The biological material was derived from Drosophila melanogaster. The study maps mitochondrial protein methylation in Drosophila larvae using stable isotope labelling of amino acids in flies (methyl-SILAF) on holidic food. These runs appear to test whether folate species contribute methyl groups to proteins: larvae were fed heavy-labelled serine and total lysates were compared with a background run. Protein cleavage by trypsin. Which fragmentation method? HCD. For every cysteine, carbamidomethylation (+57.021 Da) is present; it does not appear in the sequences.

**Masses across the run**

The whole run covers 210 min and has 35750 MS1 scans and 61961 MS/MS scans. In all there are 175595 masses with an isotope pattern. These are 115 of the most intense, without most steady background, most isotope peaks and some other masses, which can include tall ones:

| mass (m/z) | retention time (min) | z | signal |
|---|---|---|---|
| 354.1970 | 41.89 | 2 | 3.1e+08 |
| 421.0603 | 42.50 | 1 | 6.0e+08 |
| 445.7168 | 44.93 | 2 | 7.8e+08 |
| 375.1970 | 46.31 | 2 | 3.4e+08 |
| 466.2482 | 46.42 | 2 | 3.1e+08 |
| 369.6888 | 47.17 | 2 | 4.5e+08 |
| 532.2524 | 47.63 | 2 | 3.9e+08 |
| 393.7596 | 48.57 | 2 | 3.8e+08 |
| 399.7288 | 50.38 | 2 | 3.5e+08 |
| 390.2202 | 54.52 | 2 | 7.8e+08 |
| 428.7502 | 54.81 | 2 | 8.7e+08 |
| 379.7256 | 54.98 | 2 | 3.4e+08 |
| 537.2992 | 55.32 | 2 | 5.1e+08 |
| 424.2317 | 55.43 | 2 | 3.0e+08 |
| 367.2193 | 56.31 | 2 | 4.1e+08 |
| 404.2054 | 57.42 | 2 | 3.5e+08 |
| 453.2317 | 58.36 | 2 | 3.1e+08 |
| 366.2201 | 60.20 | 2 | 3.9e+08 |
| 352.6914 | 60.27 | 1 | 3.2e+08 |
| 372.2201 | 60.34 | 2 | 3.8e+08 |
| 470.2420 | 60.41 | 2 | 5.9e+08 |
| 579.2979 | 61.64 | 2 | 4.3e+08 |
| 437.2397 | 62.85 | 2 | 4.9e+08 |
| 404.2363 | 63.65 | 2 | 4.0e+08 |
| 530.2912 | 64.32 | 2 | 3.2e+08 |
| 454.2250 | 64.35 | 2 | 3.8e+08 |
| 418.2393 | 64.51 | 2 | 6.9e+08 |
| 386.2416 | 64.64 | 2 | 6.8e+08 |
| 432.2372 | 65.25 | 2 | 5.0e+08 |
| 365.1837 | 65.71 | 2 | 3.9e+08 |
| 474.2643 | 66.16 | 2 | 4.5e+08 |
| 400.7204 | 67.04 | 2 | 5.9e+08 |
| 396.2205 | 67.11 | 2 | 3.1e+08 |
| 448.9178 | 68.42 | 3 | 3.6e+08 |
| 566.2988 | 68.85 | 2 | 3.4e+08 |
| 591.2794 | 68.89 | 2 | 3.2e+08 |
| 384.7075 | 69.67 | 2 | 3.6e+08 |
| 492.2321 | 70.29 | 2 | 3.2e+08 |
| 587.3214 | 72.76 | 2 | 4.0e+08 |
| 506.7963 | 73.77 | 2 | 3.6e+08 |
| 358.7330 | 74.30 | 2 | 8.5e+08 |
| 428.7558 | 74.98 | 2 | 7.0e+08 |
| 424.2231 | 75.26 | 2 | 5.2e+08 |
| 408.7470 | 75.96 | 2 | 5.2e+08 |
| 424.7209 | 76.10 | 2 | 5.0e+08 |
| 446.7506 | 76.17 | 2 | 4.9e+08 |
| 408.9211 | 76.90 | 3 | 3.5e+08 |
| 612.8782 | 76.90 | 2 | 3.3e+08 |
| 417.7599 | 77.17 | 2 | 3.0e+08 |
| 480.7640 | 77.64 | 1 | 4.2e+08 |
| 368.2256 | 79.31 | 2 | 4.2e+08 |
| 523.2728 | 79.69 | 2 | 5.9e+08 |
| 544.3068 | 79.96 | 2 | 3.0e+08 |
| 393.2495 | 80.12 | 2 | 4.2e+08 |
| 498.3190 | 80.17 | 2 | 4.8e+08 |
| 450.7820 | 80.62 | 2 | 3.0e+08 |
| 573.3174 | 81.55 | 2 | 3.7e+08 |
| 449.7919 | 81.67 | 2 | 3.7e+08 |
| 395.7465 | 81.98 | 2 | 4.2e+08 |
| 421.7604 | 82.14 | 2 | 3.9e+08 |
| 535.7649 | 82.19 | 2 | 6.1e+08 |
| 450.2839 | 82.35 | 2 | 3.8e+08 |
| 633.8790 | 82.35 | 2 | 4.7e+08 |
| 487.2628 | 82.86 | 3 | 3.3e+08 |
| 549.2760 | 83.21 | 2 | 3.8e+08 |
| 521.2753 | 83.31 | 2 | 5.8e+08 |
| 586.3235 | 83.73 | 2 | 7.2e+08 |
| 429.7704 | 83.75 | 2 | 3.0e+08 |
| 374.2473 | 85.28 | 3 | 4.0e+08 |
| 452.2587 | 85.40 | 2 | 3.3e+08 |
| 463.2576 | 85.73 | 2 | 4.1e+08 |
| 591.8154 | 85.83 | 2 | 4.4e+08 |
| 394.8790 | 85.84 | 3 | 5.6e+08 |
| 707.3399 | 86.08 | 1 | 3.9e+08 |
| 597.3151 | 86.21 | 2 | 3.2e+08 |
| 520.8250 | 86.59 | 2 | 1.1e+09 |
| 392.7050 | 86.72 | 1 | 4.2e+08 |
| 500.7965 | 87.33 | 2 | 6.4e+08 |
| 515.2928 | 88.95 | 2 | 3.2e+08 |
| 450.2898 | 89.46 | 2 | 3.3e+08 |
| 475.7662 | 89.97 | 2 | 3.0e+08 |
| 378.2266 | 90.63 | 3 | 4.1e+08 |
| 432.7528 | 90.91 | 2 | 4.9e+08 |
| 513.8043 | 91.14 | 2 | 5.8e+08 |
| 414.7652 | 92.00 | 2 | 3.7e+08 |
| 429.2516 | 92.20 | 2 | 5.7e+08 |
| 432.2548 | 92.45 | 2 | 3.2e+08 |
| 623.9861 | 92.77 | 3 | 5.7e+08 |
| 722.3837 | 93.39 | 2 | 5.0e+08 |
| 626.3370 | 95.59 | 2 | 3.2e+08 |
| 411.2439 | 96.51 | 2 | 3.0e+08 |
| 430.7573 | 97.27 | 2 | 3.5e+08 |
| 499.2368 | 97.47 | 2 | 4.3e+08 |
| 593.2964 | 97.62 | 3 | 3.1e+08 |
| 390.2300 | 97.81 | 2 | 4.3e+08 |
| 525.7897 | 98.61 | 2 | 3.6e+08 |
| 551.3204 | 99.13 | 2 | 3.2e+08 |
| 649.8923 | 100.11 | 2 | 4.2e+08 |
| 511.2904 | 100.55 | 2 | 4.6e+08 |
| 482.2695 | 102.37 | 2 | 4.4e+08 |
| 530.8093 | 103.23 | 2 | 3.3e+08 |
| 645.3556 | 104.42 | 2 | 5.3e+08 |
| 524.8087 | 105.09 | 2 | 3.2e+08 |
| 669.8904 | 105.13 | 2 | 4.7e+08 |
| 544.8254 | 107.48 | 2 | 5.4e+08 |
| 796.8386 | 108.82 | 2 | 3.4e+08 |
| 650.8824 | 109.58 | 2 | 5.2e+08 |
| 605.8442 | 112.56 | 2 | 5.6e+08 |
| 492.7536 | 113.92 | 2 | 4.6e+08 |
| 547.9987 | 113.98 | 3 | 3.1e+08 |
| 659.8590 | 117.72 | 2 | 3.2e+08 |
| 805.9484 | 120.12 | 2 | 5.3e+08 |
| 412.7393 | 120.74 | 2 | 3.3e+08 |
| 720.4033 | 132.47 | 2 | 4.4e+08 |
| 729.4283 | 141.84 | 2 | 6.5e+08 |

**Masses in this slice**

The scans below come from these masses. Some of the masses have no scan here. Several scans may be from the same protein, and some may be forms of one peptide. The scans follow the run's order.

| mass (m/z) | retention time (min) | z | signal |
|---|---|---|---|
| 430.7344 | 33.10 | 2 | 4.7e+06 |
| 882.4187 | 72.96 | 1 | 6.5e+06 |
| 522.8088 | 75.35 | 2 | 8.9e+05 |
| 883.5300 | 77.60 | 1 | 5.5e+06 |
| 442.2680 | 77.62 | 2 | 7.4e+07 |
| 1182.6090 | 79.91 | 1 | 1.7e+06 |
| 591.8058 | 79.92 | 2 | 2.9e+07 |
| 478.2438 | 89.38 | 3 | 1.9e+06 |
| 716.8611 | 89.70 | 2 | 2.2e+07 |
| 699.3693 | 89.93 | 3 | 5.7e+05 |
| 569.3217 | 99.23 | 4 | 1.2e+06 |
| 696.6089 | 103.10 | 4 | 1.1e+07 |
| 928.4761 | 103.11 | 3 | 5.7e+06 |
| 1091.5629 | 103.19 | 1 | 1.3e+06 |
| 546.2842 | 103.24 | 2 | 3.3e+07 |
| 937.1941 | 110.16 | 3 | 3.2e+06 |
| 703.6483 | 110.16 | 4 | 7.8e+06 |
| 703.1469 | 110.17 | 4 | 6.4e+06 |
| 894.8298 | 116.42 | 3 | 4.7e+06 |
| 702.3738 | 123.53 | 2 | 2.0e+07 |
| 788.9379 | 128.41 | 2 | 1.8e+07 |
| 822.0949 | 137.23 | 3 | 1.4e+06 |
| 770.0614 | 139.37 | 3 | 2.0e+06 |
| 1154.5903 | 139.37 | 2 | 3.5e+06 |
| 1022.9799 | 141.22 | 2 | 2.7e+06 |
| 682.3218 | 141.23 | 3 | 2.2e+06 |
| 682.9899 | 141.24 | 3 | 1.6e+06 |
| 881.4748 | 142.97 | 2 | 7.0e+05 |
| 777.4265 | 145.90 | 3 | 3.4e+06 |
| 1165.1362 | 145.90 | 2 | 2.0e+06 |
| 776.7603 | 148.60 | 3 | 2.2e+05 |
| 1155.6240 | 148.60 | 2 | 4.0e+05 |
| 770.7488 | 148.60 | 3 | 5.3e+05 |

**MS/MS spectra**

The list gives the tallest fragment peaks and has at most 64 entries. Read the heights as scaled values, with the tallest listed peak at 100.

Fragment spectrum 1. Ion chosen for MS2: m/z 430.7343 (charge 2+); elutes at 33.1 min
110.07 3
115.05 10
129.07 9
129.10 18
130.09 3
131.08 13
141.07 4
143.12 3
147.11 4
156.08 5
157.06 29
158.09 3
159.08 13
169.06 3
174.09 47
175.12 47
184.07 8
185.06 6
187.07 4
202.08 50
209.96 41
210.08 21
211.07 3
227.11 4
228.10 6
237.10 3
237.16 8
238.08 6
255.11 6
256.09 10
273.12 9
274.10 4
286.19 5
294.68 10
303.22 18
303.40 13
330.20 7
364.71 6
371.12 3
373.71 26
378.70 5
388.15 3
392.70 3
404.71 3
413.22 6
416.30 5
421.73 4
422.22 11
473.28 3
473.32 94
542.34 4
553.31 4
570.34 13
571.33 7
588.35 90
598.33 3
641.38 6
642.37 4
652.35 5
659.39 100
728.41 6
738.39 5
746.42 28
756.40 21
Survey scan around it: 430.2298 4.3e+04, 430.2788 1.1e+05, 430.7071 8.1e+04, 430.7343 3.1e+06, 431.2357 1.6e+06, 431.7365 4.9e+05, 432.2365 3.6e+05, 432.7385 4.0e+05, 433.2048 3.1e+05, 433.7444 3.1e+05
Candidates, best first:
- NSADGIKR 0.99
Fragment matches: int SA-CO = 131.08; int SA-H2O = 141.07; y_1-NH3 = 158.09; int SA = 159.08; a_2 = 174.09; y_1 = 175.12; b_2-H2O = 184.07; b_2-NH3 = 185.06; int AD = 187.07; b_2 = 202.08; y_4²⁺ = 237.16; b_3-H2O = 255.11; b_3-NH3 = 256.09; b_3 = 273.12; int SAD = 274.10; y_2-NH3 = 286.19; y_5²⁺ = 294.68; y_2 = 303.22; y_6²⁺ = 330.20; y_7-H2O²⁺ = 364.71; b_4-NH3 = 371.12; y_7²⁺ = 373.71; b_4 = 388.15; y_3 = 416.30; parent-H2O²⁺ = 421.73; parent-NH3²⁺ = 422.22; y_4 = 473.32; y_5-H2O = 570.34; y_5-NH3 = 571.33; y_5 = 588.35; y_6-H2O = 641.38; y_6 = 659.39; y_7-H2O = 728.41; y_7 = 746.42

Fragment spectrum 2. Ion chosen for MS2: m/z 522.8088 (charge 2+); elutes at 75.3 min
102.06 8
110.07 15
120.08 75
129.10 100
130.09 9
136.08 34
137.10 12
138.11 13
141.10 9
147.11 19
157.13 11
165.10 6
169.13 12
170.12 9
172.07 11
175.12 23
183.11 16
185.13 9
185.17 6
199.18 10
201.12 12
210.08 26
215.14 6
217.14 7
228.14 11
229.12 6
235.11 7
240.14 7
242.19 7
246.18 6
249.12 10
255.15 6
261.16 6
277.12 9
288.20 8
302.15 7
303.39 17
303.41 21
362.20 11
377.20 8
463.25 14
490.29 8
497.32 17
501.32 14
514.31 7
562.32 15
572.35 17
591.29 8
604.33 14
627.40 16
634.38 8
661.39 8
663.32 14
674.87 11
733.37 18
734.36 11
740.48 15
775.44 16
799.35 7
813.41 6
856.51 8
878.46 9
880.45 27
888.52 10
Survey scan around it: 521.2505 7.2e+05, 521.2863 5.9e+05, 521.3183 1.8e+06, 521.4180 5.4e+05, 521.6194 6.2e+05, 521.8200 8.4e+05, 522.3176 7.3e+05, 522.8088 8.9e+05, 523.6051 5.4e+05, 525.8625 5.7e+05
Candidates, best first:
- GVINVVTTNK 0.99
Fragment matches: a_2 = 129.10; y_1-NH3 = 130.09; y_1 = 147.11; a_3 = 242.19; y_2 = 261.16; y_3 = 362.20; y_4 = 463.25; y_5 = 562.32; y_6 = 661.39; y_7 = 775.44; y_8 = 888.52
Probably mixed in: GMIILNRPK (2+, m/z 521.32): b_3 = 302.15; y_4 = 514.31; y_5 = 627.40; y_6 = 740.48

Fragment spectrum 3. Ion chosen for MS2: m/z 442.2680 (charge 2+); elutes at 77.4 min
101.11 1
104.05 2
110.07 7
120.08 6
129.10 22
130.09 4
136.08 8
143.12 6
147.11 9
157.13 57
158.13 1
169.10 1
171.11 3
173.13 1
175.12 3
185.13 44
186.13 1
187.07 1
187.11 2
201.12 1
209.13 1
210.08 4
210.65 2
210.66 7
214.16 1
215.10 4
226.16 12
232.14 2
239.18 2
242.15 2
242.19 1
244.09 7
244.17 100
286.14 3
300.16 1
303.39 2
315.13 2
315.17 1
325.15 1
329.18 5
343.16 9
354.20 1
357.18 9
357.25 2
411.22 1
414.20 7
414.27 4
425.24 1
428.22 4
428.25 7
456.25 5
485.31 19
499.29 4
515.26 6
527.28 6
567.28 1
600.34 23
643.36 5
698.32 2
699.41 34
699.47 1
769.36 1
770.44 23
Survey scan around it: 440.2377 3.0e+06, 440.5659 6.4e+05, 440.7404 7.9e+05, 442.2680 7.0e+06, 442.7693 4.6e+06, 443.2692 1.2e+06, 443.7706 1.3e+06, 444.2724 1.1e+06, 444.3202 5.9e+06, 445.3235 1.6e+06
Candidates, best first:
- LAVDAGIPK 0.99
Fragment matches: immonium K = 101.11; y_1-H2O = 129.10; y_1-NH3 = 130.09; int AV-CO = 143.12; y_1 = 147.11; a_2 = 157.13; int AV = 171.11; b_2 = 185.13; int DA = 187.07; int VD-CO = 187.11; int VD = 215.10; y_2-H2O = 226.16; int AGI = 242.15; int DAG = 244.09; y_2 = 244.17; int AVD = 286.14; int VDAG = 343.16; int AVDA = 357.18; y_3 = 357.25; y_4 = 414.27; y_5 = 485.31; a_6 = 499.29; b_6 = 527.28; y_6 = 600.34; y_7 = 699.41; y_8 = 770.44

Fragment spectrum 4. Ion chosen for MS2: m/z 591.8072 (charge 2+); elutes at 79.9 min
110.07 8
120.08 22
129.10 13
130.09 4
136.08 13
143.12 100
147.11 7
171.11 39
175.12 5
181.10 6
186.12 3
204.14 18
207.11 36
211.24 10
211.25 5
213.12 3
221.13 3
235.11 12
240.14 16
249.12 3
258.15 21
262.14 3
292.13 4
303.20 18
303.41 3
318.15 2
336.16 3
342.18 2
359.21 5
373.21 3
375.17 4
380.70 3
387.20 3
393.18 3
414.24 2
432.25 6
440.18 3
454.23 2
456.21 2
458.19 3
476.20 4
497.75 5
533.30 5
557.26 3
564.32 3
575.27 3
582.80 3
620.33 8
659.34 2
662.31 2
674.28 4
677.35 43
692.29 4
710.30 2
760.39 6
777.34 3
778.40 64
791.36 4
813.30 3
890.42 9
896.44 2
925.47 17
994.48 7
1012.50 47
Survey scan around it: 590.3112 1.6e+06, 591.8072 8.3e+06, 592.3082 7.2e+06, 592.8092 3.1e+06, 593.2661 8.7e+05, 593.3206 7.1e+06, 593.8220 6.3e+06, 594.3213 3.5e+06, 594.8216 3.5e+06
Candidates, best first:
- GISFTGSTEVGK 0.99
Fragment matches: immonium F = 120.08; y_1-H2O = 129.10; y_1-NH3 = 130.09; a_2 = 143.12; y_1 = 147.11; b_2 = 171.11; y_2-H2O = 186.12; y_2 = 204.14; int SF-CO = 207.11; int FT-CO = 221.13; int SF = 235.11; b_3-H2O = 240.14; int FT = 249.12; b_3 = 258.15; y_3 = 303.20; int SFT-H2O = 318.15; int SFT = 336.16; y_8-H2O²⁺ = 380.70; b_4-H2O = 387.20; int SFTG = 393.18; y_4-H2O = 414.24; y_4 = 432.25; y_9-H2O²⁺ = 454.23; y_10-H2O²⁺ = 497.75; y_5 = 533.30; parent-H2O²⁺ = 582.80; y_6 = 620.33; y_7-H2O = 659.34; y_7 = 677.35; y_8-H2O = 760.39; y_8 = 778.40; y_9 = 925.47; y_10-H2O = 994.48; y_10 = 1012.50

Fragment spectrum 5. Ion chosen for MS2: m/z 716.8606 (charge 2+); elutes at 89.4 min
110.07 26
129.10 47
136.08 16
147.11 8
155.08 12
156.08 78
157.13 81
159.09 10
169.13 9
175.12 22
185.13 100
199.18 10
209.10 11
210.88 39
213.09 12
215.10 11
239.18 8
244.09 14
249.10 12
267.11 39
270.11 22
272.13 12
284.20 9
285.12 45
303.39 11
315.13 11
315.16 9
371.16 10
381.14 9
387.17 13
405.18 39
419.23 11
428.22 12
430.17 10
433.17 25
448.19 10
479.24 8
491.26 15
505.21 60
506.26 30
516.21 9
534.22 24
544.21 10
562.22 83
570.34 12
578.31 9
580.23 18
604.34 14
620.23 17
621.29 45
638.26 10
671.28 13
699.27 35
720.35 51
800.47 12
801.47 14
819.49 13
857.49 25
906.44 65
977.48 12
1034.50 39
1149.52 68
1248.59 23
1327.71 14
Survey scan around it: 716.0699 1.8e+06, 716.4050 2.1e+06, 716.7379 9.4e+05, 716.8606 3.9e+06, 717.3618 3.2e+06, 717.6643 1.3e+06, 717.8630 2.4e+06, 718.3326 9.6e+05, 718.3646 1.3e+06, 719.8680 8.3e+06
Candidates, best first:
- ALVDGAWVDSSNAK 0.99
Fragment matches: y_1-H2O = 129.10; y_1 = 147.11; a_2 = 157.13; immonium W = 159.09; b_2 = 185.13; int DGA = 244.09; int VDG = 272.13; b_3 = 284.20; y_3-NH3 = 315.16; y_4 = 419.23; int DGAW = 430.17; y_5 = 506.26; y_6 = 621.29; y_7 = 720.35; y_8 = 906.44; y_9 = 977.48; y_10 = 1034.50; y_11 = 1149.52; y_12 = 1248.59
Probably mixed in: LKVNAGHVPGTDVGPVISAASR (3+, m/z 715.74): y_1 = 175.12; y_5 = 491.26; y_6 = 604.34; y_8 = 800.47; b_8 = 819.49; y_9 = 857.49

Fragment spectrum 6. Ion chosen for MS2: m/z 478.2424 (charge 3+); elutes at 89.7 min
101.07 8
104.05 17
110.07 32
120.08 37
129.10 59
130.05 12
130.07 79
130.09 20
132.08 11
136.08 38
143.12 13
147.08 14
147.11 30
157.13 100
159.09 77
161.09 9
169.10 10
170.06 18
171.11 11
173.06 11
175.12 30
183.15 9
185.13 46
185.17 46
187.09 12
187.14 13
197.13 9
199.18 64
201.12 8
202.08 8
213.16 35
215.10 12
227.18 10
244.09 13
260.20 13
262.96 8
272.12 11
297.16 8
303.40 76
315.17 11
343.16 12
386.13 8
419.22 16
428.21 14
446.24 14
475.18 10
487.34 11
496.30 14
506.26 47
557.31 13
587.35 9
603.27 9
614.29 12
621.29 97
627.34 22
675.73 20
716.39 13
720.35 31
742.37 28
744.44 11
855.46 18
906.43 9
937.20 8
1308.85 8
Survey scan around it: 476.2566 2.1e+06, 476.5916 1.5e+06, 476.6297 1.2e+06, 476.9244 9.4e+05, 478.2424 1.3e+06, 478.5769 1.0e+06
The same neutral mass as scan 5, at another charge and at about the same time. The peaks in common include that scan's b_2, y_1, y_4, y_5, y_6, y_7 and y_8.
Candidates, best first:
- ALVDGAWVDSSNAK 0.99
Fragment matches: y_1-H2O = 129.10; y_1-NH3 = 130.09; y_1 = 147.11; a_2 = 157.13; immonium W = 159.09; b_2 = 185.13; y_2-NH3 = 201.12; int DGA = 244.09; int VDG = 272.12; y_3-NH3 = 315.17; int VDGA = 343.16; y_4 = 419.22; y_5 = 506.26; y_6-H2O = 603.27; y_6 = 621.29; y_7 = 720.35; y_8 = 906.43

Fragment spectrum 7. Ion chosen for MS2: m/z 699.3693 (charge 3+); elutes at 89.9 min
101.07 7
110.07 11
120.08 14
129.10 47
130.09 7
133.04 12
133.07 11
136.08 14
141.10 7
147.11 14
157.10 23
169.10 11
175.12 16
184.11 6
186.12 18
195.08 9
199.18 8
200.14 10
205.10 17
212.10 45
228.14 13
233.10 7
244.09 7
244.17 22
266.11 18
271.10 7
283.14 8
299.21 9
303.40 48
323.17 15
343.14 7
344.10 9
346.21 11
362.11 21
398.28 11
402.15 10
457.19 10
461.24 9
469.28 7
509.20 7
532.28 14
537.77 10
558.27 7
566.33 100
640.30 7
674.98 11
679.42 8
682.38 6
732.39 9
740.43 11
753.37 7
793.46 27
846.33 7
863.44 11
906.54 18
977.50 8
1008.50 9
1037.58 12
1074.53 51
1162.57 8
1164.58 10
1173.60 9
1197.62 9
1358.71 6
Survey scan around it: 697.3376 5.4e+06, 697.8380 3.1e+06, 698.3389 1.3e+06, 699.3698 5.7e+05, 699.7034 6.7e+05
Candidates, best first:
- NPAN[Deamidated]GAVIGKVPNMTVADAQK 0.90
Fragment matches: immonium Q = 101.07; y_1-H2O = 129.10; y_1-NH3 = 130.09; y_1 = 147.11; a_2 = 184.11; b_2-NH3 = 195.08; b_2 = 212.10; int GAV = 228.14; int AN[Deamidated]G = 244.09; b_3-NH3 = 266.11; b_3 = 283.14; int IGK = 299.21; int PNM = 343.14; y_3 = 346.21; int VIGK = 398.28; y_4 = 461.24; b_6-NH3 = 509.20; y_5 = 532.28; y_10²⁺ = 537.77; y_7 = 732.39; y_8 = 863.44; y_10 = 1074.53; y_11 = 1173.60; y_13 = 1358.71

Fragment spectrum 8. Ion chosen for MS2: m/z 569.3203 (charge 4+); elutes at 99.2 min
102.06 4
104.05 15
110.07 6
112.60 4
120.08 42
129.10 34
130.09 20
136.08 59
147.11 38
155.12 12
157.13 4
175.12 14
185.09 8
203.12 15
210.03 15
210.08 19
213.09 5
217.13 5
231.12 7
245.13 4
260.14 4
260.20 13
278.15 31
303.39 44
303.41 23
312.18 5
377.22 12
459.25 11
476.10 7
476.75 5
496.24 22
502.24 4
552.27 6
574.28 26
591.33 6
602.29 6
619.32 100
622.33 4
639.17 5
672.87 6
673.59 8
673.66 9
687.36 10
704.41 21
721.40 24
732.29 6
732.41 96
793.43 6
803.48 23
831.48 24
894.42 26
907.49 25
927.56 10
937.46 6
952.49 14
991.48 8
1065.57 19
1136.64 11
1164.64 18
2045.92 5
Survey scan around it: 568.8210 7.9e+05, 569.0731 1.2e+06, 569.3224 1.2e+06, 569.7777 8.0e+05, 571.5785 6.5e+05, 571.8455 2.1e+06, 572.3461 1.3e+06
Candidates, best first:
- RIYGEIVPSASPNREIIVMK at M+2 0.90
Fragment matches: immonium E = 102.06; immonium M = 104.05; y_1-H2O = 129.10; y_1-NH3 = 130.09; immonium Y = 136.08; y_1 = 147.11; int PS = 185.09; int VM-CO = 203.12; b_3²⁺ = 217.13; int VM = 231.12; y_2-H2O = 260.14; y_2 = 278.15; y_3 = 377.22; a_5 = 591.33; b_5-NH3 = 602.29; b_5 = 619.32; y_12²⁺ = 672.87; a_6 = 704.41; y_13²⁺ = 721.40; b_6 = 732.41; a_7 = 803.48; b_7 = 831.48; parent²⁺ = 1136.64

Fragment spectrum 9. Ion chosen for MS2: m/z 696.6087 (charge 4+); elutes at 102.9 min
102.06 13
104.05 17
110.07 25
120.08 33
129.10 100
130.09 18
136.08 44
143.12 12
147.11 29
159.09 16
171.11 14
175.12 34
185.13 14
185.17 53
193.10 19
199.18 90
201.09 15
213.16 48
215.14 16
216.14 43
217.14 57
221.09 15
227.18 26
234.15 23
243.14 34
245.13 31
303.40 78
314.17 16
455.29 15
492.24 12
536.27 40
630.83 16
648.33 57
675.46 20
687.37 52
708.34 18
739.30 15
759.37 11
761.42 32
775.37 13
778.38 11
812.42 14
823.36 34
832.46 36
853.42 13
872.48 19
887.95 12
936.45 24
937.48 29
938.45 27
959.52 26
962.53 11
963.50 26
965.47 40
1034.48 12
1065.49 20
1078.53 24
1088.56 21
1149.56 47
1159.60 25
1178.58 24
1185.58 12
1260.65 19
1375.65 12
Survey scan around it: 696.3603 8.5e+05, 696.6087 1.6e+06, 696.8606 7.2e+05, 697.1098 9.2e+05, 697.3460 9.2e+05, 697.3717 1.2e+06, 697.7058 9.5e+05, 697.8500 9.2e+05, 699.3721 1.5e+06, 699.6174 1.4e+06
Candidates, best first:
- LIEQHSQEIAEIMTAESGKPINESK at M+1 0.90
Fragment matches: immonium E = 102.06; immonium M = 104.05; immonium H = 110.07; y_1-H2O = 129.10; y_1-NH3 = 130.09; y_1 = 147.11; a_2 = 199.18; y_2-H2O = 216.14; b_2 = 227.18; y_2 = 234.15; int EIA = 314.17; y_10-NH3²⁺ = 536.27; y_12²⁺ = 630.83; y_6 = 687.37; a_8 = 937.48; y_9 = 959.52; b_8 = 965.47; y_10 = 1088.56; y_11 = 1159.60; y_12 = 1260.65

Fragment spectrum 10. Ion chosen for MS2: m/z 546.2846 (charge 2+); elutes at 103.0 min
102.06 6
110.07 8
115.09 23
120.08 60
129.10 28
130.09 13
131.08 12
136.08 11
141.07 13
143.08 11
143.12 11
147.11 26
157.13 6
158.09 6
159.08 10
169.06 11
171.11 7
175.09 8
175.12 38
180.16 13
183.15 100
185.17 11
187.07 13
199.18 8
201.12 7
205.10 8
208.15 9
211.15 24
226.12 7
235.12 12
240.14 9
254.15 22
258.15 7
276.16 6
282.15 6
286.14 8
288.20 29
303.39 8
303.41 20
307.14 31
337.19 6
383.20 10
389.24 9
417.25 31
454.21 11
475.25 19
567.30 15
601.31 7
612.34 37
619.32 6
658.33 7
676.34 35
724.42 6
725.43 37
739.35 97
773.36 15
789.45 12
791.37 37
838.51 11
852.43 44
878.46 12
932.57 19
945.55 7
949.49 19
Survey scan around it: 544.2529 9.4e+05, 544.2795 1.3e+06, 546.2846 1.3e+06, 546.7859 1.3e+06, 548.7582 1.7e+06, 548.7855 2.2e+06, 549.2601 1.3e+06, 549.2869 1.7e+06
Candidates, best first:
- AAPIGDLFCK 0.99
Fragment matches: a_2 = 115.09; immonium F = 120.08; y_1-H2O = 129.10; y_1-NH3 = 130.09; b_2 = 143.08; y_1 = 147.11; b_3 = 240.14; int IGD = 286.14; y_2 = 307.14; int PIGD = 383.20; y_3 = 454.21; y_8²⁺ = 475.25; y_4 = 567.30; y_6 = 739.35; y_7 = 852.43; y_8 = 949.49

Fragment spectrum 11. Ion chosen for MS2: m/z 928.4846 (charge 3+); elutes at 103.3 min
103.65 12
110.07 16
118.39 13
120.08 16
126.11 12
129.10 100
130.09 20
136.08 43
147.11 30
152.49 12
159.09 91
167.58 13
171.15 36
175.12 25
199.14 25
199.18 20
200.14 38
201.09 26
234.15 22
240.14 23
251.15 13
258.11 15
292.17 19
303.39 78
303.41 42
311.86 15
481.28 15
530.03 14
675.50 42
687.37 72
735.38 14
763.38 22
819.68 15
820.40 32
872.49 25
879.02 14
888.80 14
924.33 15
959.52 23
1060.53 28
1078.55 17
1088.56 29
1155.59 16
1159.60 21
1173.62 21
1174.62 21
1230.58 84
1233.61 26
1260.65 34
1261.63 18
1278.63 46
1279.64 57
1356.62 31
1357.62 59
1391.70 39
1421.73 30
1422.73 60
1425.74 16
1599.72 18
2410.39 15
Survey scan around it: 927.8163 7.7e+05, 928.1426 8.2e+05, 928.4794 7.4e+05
Candidates, best first:
- LIEQHSQEIAEIMTAESGKPINESK at M+1 0.90
Fragment matches: immonium H = 110.07; y_1-H2O = 129.10; y_1-NH3 = 130.09; y_1 = 147.11; a_2 = 199.18; y_2 = 234.15; y_6 = 687.37; y_8 = 872.49; y_9 = 959.52; b_9-H2O = 1060.53; b_9 = 1078.55; y_10 = 1088.56; y_11 = 1159.60; y_12 = 1260.65; b_11-NH3 = 1261.63; b_11 = 1278.63; b_11+i = 1279.64; b_12 = 1391.70

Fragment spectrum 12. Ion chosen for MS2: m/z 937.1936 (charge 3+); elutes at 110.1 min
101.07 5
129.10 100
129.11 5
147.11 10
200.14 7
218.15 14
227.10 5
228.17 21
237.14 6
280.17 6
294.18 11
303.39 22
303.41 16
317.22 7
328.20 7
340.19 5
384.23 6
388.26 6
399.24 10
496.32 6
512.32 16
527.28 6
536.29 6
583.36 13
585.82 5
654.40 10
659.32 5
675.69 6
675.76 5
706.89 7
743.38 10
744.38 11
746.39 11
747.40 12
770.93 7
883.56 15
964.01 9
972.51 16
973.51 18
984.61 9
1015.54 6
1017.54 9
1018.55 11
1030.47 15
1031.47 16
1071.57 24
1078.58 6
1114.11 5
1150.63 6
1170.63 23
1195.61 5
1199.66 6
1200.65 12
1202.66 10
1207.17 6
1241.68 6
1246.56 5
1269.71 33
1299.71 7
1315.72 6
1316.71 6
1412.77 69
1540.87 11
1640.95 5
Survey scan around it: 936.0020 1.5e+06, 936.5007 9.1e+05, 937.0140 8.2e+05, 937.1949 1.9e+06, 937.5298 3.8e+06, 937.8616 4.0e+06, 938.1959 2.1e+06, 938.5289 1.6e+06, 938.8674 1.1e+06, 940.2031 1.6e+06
Candidates, best first:
- KAGAALAAGCTVVVKPSEDTPLTALAVAK 0.99
Fragment matches: y_1-H2O = 129.10; y_1 = 147.11; b_2 = 200.14; y_2 = 218.15; int VK = 228.17; y_3 = 317.22; b_4 = 328.20; y_4 = 388.26; b_5 = 399.24; int PLTAL = 496.32; b_6 = 512.32; b_12-H2O²⁺ = 527.28; b_12²⁺ = 536.29; b_7 = 583.36; b_13²⁺ = 585.82; b_8 = 654.40; y_14²⁺ = 706.89; y_15²⁺ = 770.93; y_9 = 883.56; b_20²⁺ = 964.01; y_10 = 984.61; b_12 = 1071.57; y_22²⁺ = 1114.11; b_13 = 1170.63; b_25-H2O²⁺ = 1202.66; y_25²⁺ = 1241.68; b_14 = 1269.71; y_13 = 1315.72; y_14 = 1412.77; y_15 = 1540.87

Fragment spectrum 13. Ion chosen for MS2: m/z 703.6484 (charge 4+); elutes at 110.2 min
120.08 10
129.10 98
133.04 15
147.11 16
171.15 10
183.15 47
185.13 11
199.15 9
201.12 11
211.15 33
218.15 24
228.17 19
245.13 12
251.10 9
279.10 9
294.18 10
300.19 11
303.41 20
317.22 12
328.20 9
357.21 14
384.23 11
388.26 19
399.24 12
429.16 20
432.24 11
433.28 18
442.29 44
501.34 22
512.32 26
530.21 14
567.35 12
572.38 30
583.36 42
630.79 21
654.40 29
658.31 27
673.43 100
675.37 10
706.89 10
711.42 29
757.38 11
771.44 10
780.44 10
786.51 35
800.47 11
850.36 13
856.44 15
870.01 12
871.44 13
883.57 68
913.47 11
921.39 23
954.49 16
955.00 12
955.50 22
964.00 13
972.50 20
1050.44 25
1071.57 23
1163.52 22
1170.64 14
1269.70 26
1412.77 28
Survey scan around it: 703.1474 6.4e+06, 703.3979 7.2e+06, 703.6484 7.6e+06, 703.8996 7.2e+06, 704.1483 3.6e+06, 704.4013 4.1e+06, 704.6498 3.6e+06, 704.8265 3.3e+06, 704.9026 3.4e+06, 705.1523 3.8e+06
Candidates, best first:
- KAGAALAAGCTVVVKPSEDTPLTALAVAK at M+2 0.99
Fragment matches: y_1-H2O = 129.10; immonium C(cam) = 133.04; y_1 = 147.11; int VV-CO = 171.15; int PL-CO = 183.15; int AL = 185.13; int VV = 199.15; y_2-NH3 = 201.12; int PL = 211.15; y_2 = 218.15; int VK = 228.17; y_3-NH3 = 300.19; y_3 = 317.22; b_4 = 328.20; int TALA = 357.21; y_4 = 388.26; b_5 = 399.24; int PSED = 429.16; y_9-H2O²⁺ = 433.28; y_9²⁺ = 442.29; y_5 = 501.34; b_6 = 512.32; int PSEDT = 530.21; int PLTALA = 567.35; y_6 = 572.38; b_7 = 583.36; b_8 = 654.40; y_7 = 673.43; y_14²⁺ = 706.89; b_9 = 711.42; y_8 = 786.51; y_17²⁺ = 870.01; y_9 = 883.57; b_11-H2O = 954.49; b_20-H2O²⁺ = 955.00; b_20-NH3²⁺ = 955.50; b_20²⁺ = 964.00; b_11 = 972.50; b_12 = 1071.57; b_13 = 1170.64; b_14 = 1269.70; y_14 = 1412.77

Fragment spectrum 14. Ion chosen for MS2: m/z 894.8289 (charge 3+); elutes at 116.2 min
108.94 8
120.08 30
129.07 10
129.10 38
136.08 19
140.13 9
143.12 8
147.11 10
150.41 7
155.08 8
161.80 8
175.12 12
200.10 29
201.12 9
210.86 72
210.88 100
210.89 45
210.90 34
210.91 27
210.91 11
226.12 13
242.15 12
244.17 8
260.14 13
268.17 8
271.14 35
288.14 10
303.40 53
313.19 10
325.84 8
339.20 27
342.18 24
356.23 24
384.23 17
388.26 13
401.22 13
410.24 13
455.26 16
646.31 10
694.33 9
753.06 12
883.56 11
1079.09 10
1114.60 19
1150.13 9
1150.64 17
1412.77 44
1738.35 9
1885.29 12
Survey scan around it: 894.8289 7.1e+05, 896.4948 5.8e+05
Candidates, best first:
- AGAALAAGCTVVVKPSEDTPLTALAVAK at M+1 0.90
Fragment matches: b_2 = 129.07; y_1-H2O = 129.10; y_1 = 147.11; b_3 = 200.10; y_2-NH3 = 201.12; int AVA = 242.15; b_4 = 271.14; int KPS = 313.19; a_5 = 356.23; b_5 = 384.23; y_4 = 388.26; b_6 = 455.26; y_9 = 883.56; y_14 = 1412.77

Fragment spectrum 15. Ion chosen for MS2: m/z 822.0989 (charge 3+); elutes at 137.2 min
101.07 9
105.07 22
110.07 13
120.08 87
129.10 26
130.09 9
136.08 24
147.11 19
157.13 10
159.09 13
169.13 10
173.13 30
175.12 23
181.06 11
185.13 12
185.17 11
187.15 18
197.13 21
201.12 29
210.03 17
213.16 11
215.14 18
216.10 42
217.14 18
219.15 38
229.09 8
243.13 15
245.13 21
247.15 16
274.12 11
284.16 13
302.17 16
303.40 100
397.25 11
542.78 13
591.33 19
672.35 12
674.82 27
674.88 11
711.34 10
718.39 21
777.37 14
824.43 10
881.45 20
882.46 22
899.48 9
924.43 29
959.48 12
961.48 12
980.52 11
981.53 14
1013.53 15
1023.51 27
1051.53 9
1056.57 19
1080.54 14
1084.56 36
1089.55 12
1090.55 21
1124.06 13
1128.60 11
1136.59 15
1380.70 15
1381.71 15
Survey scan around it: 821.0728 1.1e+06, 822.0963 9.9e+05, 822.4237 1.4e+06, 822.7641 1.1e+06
Candidates, best first:
- RICLELGGNAPFIVFDSADIEK 0.90
Fragment matches: immonium F = 120.08; y_1-H2O = 129.10; y_1-NH3 = 130.09; y_1 = 147.11; int GGN = 229.09; b_10²⁺ = 542.78; b_5 = 672.35; y_7 = 777.37; b_8-NH3 = 882.46; b_8 = 899.48; y_8 = 924.43; y_18²⁺ = 961.48; b_9 = 1013.53; y_9 = 1023.51; a_10 = 1056.57; b_10 = 1084.56; y_10 = 1136.59; y_12 = 1380.70; y_12+i = 1381.71

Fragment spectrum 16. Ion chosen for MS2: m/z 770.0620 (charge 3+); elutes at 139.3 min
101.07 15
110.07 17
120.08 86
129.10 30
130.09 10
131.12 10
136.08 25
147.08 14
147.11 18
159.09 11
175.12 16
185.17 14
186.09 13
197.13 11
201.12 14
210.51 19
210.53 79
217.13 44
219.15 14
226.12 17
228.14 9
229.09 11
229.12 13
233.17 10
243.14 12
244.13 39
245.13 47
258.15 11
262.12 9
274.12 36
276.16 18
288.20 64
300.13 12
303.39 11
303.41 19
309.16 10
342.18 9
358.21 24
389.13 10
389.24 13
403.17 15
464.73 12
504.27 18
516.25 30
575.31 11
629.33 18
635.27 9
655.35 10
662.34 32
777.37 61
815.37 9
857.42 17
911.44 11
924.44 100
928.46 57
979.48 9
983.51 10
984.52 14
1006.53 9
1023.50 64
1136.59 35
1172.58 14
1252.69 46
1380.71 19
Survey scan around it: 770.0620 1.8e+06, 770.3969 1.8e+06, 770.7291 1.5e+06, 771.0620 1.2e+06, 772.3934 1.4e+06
Compared with scan 15, this peptide measures about 156.11 Da lighter. Shared peaks include that scan's y_1, y_7, y_8, y_9, y_10 and y_12. Shifted by that mass: that scan's b_5 to 516.25 (b_4 here), b_9 to 857.42 (b_8 here), b_10 to 928.46 (b_9 here).
Candidates, best first:
- ICLELGGNAPFIVFDSADIEK 0.99
Fragment matches: immonium F = 120.08; y_1-H2O = 129.10; y_1-NH3 = 130.09; y_1 = 147.11; int NA = 186.09; int DI-CO = 201.12; int PF-CO = 217.13; int LGG = 228.14; int GGN = 229.09; int DI = 229.12; int LE = 243.14; int PF = 245.13; y_2-H2O = 258.15; b_2 = 274.12; y_2 = 276.16; int GGNA = 300.13; int LGGN = 342.18; int PFI = 358.21; int DSAD = 389.13; y_3 = 389.24; int CLE = 403.17; y_4 = 504.27; b_4 = 516.25; y_5 = 575.31; b_5 = 629.33; y_6 = 662.34; y_7 = 777.37; b_8 = 857.42; b_9-NH3 = 911.44; y_8 = 924.44; b_9 = 928.46; y_9 = 1023.50; y_10 = 1136.59; b_11 = 1172.58; y_12 = 1380.71

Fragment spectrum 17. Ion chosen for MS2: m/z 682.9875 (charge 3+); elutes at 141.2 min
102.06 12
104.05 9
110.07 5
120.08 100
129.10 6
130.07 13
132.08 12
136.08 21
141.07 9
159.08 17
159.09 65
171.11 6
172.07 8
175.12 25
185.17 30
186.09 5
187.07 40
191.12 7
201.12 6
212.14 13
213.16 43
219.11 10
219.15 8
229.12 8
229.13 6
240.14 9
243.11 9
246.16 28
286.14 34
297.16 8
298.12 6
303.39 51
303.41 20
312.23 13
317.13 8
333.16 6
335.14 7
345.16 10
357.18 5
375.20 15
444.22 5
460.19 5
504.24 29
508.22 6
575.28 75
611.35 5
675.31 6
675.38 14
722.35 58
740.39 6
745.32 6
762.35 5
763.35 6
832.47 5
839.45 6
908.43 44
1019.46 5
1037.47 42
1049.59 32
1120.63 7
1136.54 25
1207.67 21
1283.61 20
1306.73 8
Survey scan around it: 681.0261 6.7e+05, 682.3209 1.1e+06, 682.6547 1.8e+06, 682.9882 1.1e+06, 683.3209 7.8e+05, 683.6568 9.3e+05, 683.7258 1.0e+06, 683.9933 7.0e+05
Candidates, best first:
- GEVAYGNAFVEWFAEEAR at M+2 0.98
Fragment matches: immonium E = 102.06; immonium F = 120.08; immonium Y = 136.08; a_2 = 159.08; immonium W = 159.09; int VA = 171.11; int GN = 172.07; y_1 = 175.12; int NA = 186.09; b_2 = 187.07; int AF-CO = 191.12; int EV-CO = 201.12; int AF = 219.11; int EV = 229.12; y_2-NH3 = 229.13; int GNA = 243.11; y_2 = 246.16; b_3 = 286.14; int NAF = 333.16; int YGN = 335.14; b_4 = 357.18; y_3 = 375.20; y_4 = 504.24; y_5 = 575.28; y_6 = 722.35; b_8-NH3 = 745.32; b_8 = 762.35; b_8+i = 763.35; y_7 = 908.43; y_8-H2O = 1019.46; y_8 = 1037.47; y_9 = 1136.54; y_10 = 1283.61

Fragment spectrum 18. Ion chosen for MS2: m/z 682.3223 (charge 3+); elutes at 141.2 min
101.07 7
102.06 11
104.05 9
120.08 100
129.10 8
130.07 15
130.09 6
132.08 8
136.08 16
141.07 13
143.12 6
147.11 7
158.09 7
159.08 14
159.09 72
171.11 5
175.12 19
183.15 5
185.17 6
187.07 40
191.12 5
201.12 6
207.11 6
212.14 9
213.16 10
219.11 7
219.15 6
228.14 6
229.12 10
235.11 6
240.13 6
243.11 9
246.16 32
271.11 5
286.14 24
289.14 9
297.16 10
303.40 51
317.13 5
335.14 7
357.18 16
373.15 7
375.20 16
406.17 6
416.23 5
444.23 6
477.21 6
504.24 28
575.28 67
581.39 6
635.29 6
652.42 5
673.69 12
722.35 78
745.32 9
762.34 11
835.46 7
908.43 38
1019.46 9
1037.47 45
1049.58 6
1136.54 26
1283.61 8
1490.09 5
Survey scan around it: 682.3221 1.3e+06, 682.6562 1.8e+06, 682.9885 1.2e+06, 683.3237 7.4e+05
Candidates, best first:
- GEVAYGNAFVEWFAEEAR 0.99
Fragment matches: immonium E = 102.06; immonium F = 120.08; immonium Y = 136.08; int VA-CO = 143.12; y_1-NH3 = 158.09; a_2 = 159.08; immonium W = 159.09; int VA = 171.11; y_1 = 175.12; b_2 = 187.07; int AF-CO = 191.12; int EV-CO = 201.12; int AY-CO = 207.11; int AF = 219.11; int EV = 229.12; int AY = 235.11; int GNA = 243.11; y_2 = 246.16; b_3 = 286.14; int YGN = 335.14; b_4 = 357.18; y_3 = 375.20; int AYGN = 406.17; y_4 = 504.24; y_5 = 575.28; y_6 = 722.35; b_8-NH3 = 745.32; b_8 = 762.34; y_7 = 908.43; y_8-H2O = 1019.46; y_8 = 1037.47; y_9 = 1136.54; y_10 = 1283.61

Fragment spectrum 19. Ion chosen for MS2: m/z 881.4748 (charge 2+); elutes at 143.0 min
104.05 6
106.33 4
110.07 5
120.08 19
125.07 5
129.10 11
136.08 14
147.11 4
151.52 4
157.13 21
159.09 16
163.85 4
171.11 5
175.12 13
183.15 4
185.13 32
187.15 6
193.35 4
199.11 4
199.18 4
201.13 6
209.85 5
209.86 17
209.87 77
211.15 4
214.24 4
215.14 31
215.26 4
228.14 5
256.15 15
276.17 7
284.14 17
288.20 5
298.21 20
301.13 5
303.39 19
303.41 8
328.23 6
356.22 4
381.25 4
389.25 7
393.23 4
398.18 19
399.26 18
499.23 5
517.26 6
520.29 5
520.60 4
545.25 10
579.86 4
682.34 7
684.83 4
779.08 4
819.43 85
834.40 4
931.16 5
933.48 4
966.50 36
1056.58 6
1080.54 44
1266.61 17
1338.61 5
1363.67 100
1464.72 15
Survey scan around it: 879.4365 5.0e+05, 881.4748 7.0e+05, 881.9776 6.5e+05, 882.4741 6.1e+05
Candidates, best first:
- ALITPWNFPMAMITR 0.90
Fragment matches: immonium M = 104.05; immonium F = 120.08; a_2 = 157.13; immonium W = 159.09; int TP-CO = 171.11; y_1 = 175.12; b_2 = 185.13; int IT-CO = 187.15; int TP = 199.11; int IT = 215.14; int PW-CO = 256.15; y_2 = 276.17; int PW = 284.14; b_3 = 298.21; int WN = 301.13; int LIT = 328.23; b_4-H2O = 381.25; y_3 = 389.25; int PWN = 398.18; b_4 = 399.26; int TPWN = 499.23; y_4 = 520.29; int PWNF = 545.25; y_11²⁺ = 682.34; y_7 = 819.43; y_8 = 966.50; y_9 = 1080.54; y_10 = 1266.61; y_11 = 1363.67; y_12 = 1464.72

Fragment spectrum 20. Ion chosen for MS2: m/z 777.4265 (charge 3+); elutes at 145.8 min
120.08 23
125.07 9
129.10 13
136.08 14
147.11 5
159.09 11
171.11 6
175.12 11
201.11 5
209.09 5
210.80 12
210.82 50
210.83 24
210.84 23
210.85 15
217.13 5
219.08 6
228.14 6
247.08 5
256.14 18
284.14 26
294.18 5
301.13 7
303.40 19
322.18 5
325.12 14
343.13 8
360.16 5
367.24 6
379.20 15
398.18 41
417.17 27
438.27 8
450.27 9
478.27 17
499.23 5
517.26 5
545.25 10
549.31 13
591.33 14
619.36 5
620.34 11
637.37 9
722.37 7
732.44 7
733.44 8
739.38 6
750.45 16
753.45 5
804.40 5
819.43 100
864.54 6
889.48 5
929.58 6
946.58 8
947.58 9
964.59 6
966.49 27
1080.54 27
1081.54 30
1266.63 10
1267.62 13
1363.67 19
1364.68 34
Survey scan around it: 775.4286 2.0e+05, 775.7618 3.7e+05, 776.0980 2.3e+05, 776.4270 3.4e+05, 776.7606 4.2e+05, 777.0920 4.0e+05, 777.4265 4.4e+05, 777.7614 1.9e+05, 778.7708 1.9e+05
Candidates, best first:
- QPIGVAALITPWNFPMAMITR at M+3 0.99
Fragment matches: immonium F = 120.08; immonium W = 159.09; int IG = 171.11; y_1 = 175.12; b_2-NH3 = 209.09; int GVA = 228.14; int PW-CO = 256.14; int PW = 284.14; int WN = 301.13; b_3-NH3 = 322.18; int PIGV = 367.24; b_4-NH3 = 379.20; int PWN = 398.18; int PIGVA = 438.27; b_5-NH3 = 478.27; int TPWN = 499.23; int PWNF = 545.25; b_6-NH3 = 549.31; y_5 = 591.33; b_7-H2O = 619.36; b_7-NH3 = 620.34; b_7 = 637.37; y_6 = 722.37; b_8-H2O = 732.44; b_8-NH3 = 733.44; b_8 = 750.45; y_7 = 819.43; b_10-H2O = 946.58; b_10-H2O+i = 947.58; b_10 = 964.59; y_8 = 966.49; y_9 = 1080.54; y_9+i = 1081.54; y_10 = 1266.63; y_11 = 1363.67; y_11+i = 1364.68

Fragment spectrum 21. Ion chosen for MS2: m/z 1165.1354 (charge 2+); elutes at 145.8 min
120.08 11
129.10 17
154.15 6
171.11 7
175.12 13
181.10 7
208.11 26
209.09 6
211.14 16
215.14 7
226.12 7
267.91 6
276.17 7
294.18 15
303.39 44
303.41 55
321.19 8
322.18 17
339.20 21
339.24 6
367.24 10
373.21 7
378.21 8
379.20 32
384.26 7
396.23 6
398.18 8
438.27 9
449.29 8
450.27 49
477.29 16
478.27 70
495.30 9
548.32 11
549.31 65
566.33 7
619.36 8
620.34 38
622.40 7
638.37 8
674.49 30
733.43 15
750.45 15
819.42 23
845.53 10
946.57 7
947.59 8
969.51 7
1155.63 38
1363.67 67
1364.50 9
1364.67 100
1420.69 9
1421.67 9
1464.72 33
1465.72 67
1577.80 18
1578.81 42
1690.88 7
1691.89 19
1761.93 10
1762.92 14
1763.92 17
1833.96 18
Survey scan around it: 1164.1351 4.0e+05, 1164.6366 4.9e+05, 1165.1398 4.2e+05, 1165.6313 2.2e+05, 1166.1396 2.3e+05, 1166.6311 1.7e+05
Candidates, best first:
- QPIGVAALITPWNFPMAMITR at M+2 0.85
- QPIGVAALITPWN[Deamidated]FPMAMITR at M+1 0.10
Fragment matches under the best match: immonium F = 120.08; int IG = 171.11; y_1 = 175.12; b_2-H2O = 208.11; b_2-NH3 = 209.09; int PI = 211.14; int IT = 215.14; b_2 = 226.12; y_2 = 276.17; b_3-H2O = 321.19; b_3-NH3 = 322.18; b_3 = 339.20; int PIGV = 367.24; b_4-H2O = 378.21; b_4-NH3 = 379.20; b_4 = 396.23; int PWN = 398.18; int PIGVA = 438.27; b_5-H2O = 477.29; b_5-NH3 = 478.27; b_5 = 495.30; b_6-H2O = 548.32; b_6-NH3 = 549.31; b_6 = 566.33; b_7-H2O = 619.36; b_7-NH3 = 620.34; b_8-NH3 = 733.43; b_8 = 750.45; y_7 = 819.42; b_9-H2O = 845.53; b_10-H2O = 946.57; parent-NH3²⁺ = 1155.63; y_11 = 1363.67; y_11+i = 1364.67; y_12 = 1464.72; y_12+i = 1465.72; y_13 = 1577.80; y_13+i = 1578.81; y_14 = 1690.88; y_14+i = 1691.89; y_15 = 1761.93; y_15+i = 1762.92; y_15+2i = 1763.92

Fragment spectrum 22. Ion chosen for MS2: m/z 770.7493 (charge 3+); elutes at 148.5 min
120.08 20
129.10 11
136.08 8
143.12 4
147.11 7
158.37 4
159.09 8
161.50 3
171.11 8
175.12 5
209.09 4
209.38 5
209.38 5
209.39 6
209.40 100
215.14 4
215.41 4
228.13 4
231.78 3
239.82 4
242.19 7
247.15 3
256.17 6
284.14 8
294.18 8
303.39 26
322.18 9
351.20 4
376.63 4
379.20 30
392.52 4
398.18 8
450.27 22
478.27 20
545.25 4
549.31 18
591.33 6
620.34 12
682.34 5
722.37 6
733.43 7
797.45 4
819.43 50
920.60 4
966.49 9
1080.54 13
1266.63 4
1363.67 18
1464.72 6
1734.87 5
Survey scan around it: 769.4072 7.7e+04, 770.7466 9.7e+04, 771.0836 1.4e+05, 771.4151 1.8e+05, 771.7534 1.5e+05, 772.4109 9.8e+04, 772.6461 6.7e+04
Against scan 19, the neutral mass is about 548.29 Da heavier. Shared peaks include scan 19's y_1, y_7, y_8, y_9, y_10, y_11, y_11²⁺ and y_12. Moved by the same mass: scan 19's b_2 to 733.43 (b_8 here).
Candidates, best first:
- [Gln->pyro-Glu]-QPIGVAALITPWNFPMAMITR 0.99
Fragment matches: immonium F = 120.08; int IG-CO = 143.12; immonium W = 159.09; int IG = 171.11; y_1 = 175.12; b_2 = 209.09; int IT = 215.14; int GVA = 228.13; int AAL = 256.17; int PW = 284.14; a_3 = 294.18; b_3 = 322.18; a_4 = 351.20; b_4 = 379.20; int PWN = 398.18; a_5 = 450.27; b_5 = 478.27; int PWNF = 545.25; b_6 = 549.31; y_5 = 591.33; b_7 = 620.34; y_11²⁺ = 682.34; y_6 = 722.37; b_8 = 733.43; y_7 = 819.43; y_8 = 966.49; y_9 = 1080.54; y_10 = 1266.63; y_11 = 1363.67; y_12 = 1464.72

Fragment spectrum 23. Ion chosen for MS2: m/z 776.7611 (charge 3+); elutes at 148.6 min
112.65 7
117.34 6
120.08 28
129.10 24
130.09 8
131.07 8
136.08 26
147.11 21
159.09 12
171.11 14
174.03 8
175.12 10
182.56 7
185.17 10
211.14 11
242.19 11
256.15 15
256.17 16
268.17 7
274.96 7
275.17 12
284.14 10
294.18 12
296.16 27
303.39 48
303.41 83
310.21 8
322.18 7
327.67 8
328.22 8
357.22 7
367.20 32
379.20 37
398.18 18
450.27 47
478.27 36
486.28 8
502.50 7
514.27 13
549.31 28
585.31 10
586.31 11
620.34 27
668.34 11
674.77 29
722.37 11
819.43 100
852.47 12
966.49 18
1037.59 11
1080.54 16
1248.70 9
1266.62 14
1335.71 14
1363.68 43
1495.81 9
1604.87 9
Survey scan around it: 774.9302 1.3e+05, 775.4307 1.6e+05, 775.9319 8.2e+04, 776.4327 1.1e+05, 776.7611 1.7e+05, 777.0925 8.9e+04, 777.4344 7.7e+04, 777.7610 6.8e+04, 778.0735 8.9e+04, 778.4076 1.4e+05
Candidates, best first:
- QPIGVAALITPWNFPMAMITR at M+1 0.80
- Q[Deamidated]PIGVAALITPWNFPMAMITR 0.05
Fragment matches under the best match: immonium F = 120.08; immonium W = 159.09; y_1 = 175.12; int AAL = 256.17; int PIG = 268.17; int LIT-H2O = 310.21; b_3-NH3 = 322.18; int LIT = 328.22; b_4-NH3 = 379.20; int PWN = 398.18; b_5-NH3 = 478.27; b_6-NH3 = 549.31; b_7-NH3 = 620.34; y_6 = 722.37; y_7 = 819.43; y_8 = 966.49; y_9 = 1080.54; y_10 = 1266.62; y_11 = 1363.68

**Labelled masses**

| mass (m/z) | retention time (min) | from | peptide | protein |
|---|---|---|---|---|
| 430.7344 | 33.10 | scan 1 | NSADGIKR | Ssadh |
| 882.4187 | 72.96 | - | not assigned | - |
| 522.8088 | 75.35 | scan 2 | GVINVVTTNK | Ssadh |
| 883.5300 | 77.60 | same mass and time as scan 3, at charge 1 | LAVDAGIPK | Ssadh |
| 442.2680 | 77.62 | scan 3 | LAVDAGIPK | Ssadh |
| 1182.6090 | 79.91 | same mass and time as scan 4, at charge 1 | GISFTGSTEVGK | Ssadh |
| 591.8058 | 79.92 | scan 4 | GISFTGSTEVGK | Ssadh |
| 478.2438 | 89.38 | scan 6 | ALVDGAWVDSSNAK | Ssadh |
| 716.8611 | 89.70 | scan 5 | ALVDGAWVDSSNAK | Ssadh |
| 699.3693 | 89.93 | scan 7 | NPAN[Deamidated]GAVIGKVPNMTVADAQK | Ssadh |
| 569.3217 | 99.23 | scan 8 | RIYGEIVPSASPNREIIVMK at M+2 | Ssadh |
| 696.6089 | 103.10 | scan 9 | LIEQHSQEIAEIMTAESGKPINESK at M+1 | Ssadh |
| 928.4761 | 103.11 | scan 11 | LIEQHSQEIAEIMTAESGKPINESK at M+1 | Ssadh |
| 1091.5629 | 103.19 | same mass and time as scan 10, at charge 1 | AAPIGDLFCK | Ssadh |
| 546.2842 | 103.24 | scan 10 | AAPIGDLFCK | Ssadh |
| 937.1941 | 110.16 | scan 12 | KAGAALAAGCTVVVKPSEDTPLTALAVAK | Ssadh |
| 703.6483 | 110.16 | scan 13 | KAGAALAAGCTVVVKPSEDTPLTALAVAK at M+2 | Ssadh |
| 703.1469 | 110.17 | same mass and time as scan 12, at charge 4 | KAGAALAAGCTVVVKPSEDTPLTALAVAK | Ssadh |
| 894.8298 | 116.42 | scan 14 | AGAALAAGCTVVVKPSEDTPLTALAVAK at M+1 | Ssadh |
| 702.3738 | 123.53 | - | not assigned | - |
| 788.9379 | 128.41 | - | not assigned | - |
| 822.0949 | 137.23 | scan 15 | RICLELGGNAPFIVFDSADIEK | Ssadh |
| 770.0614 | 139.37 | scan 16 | ICLELGGNAPFIVFDSADIEK | Ssadh |
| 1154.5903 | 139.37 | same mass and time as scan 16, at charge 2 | ICLELGGNAPFIVFDSADIEK | Ssadh |
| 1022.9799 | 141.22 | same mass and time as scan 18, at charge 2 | GEVAYGNAFVEWFAEEAR | Ssadh |
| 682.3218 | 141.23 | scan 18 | GEVAYGNAFVEWFAEEAR | Ssadh |
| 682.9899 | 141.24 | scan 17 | GEVAYGNAFVEWFAEEAR at M+2 | Ssadh |
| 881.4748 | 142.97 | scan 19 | ALITPWNFPMAMITR | Ssadh |
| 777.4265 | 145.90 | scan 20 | QPIGVAALITPWNFPMAMITR at M+3 | Ssadh |
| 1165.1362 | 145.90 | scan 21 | QPIGVAALITPWNFPMAMITR at M+2 | Ssadh |
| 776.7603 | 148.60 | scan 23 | QPIGVAALITPWNFPMAMITR at M+1 (uncertain) | Ssadh |
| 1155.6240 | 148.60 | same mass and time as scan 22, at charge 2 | [Gln->pyro-Glu]-QPIGVAALITPWNFPMAMITR | Ssadh |
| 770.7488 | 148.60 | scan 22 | [Gln->pyro-Glu]-QPIGVAALITPWNFPMAMITR | Ssadh |

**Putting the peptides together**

- Scans 1, 2, 3, 4, 5, 6, 7, 8, 9, 10, 11, 12, 13, 14, 15, 16, 17, 18, 19, 20, 21, 22 and 23: 16 peptides of Succinate-semialdehyde dehydrogenase (Ssadh, Q9VBP6). These scans cover residues 31-44, 51-71, 103-244, 250-261 and 266-294 of its 509 residues.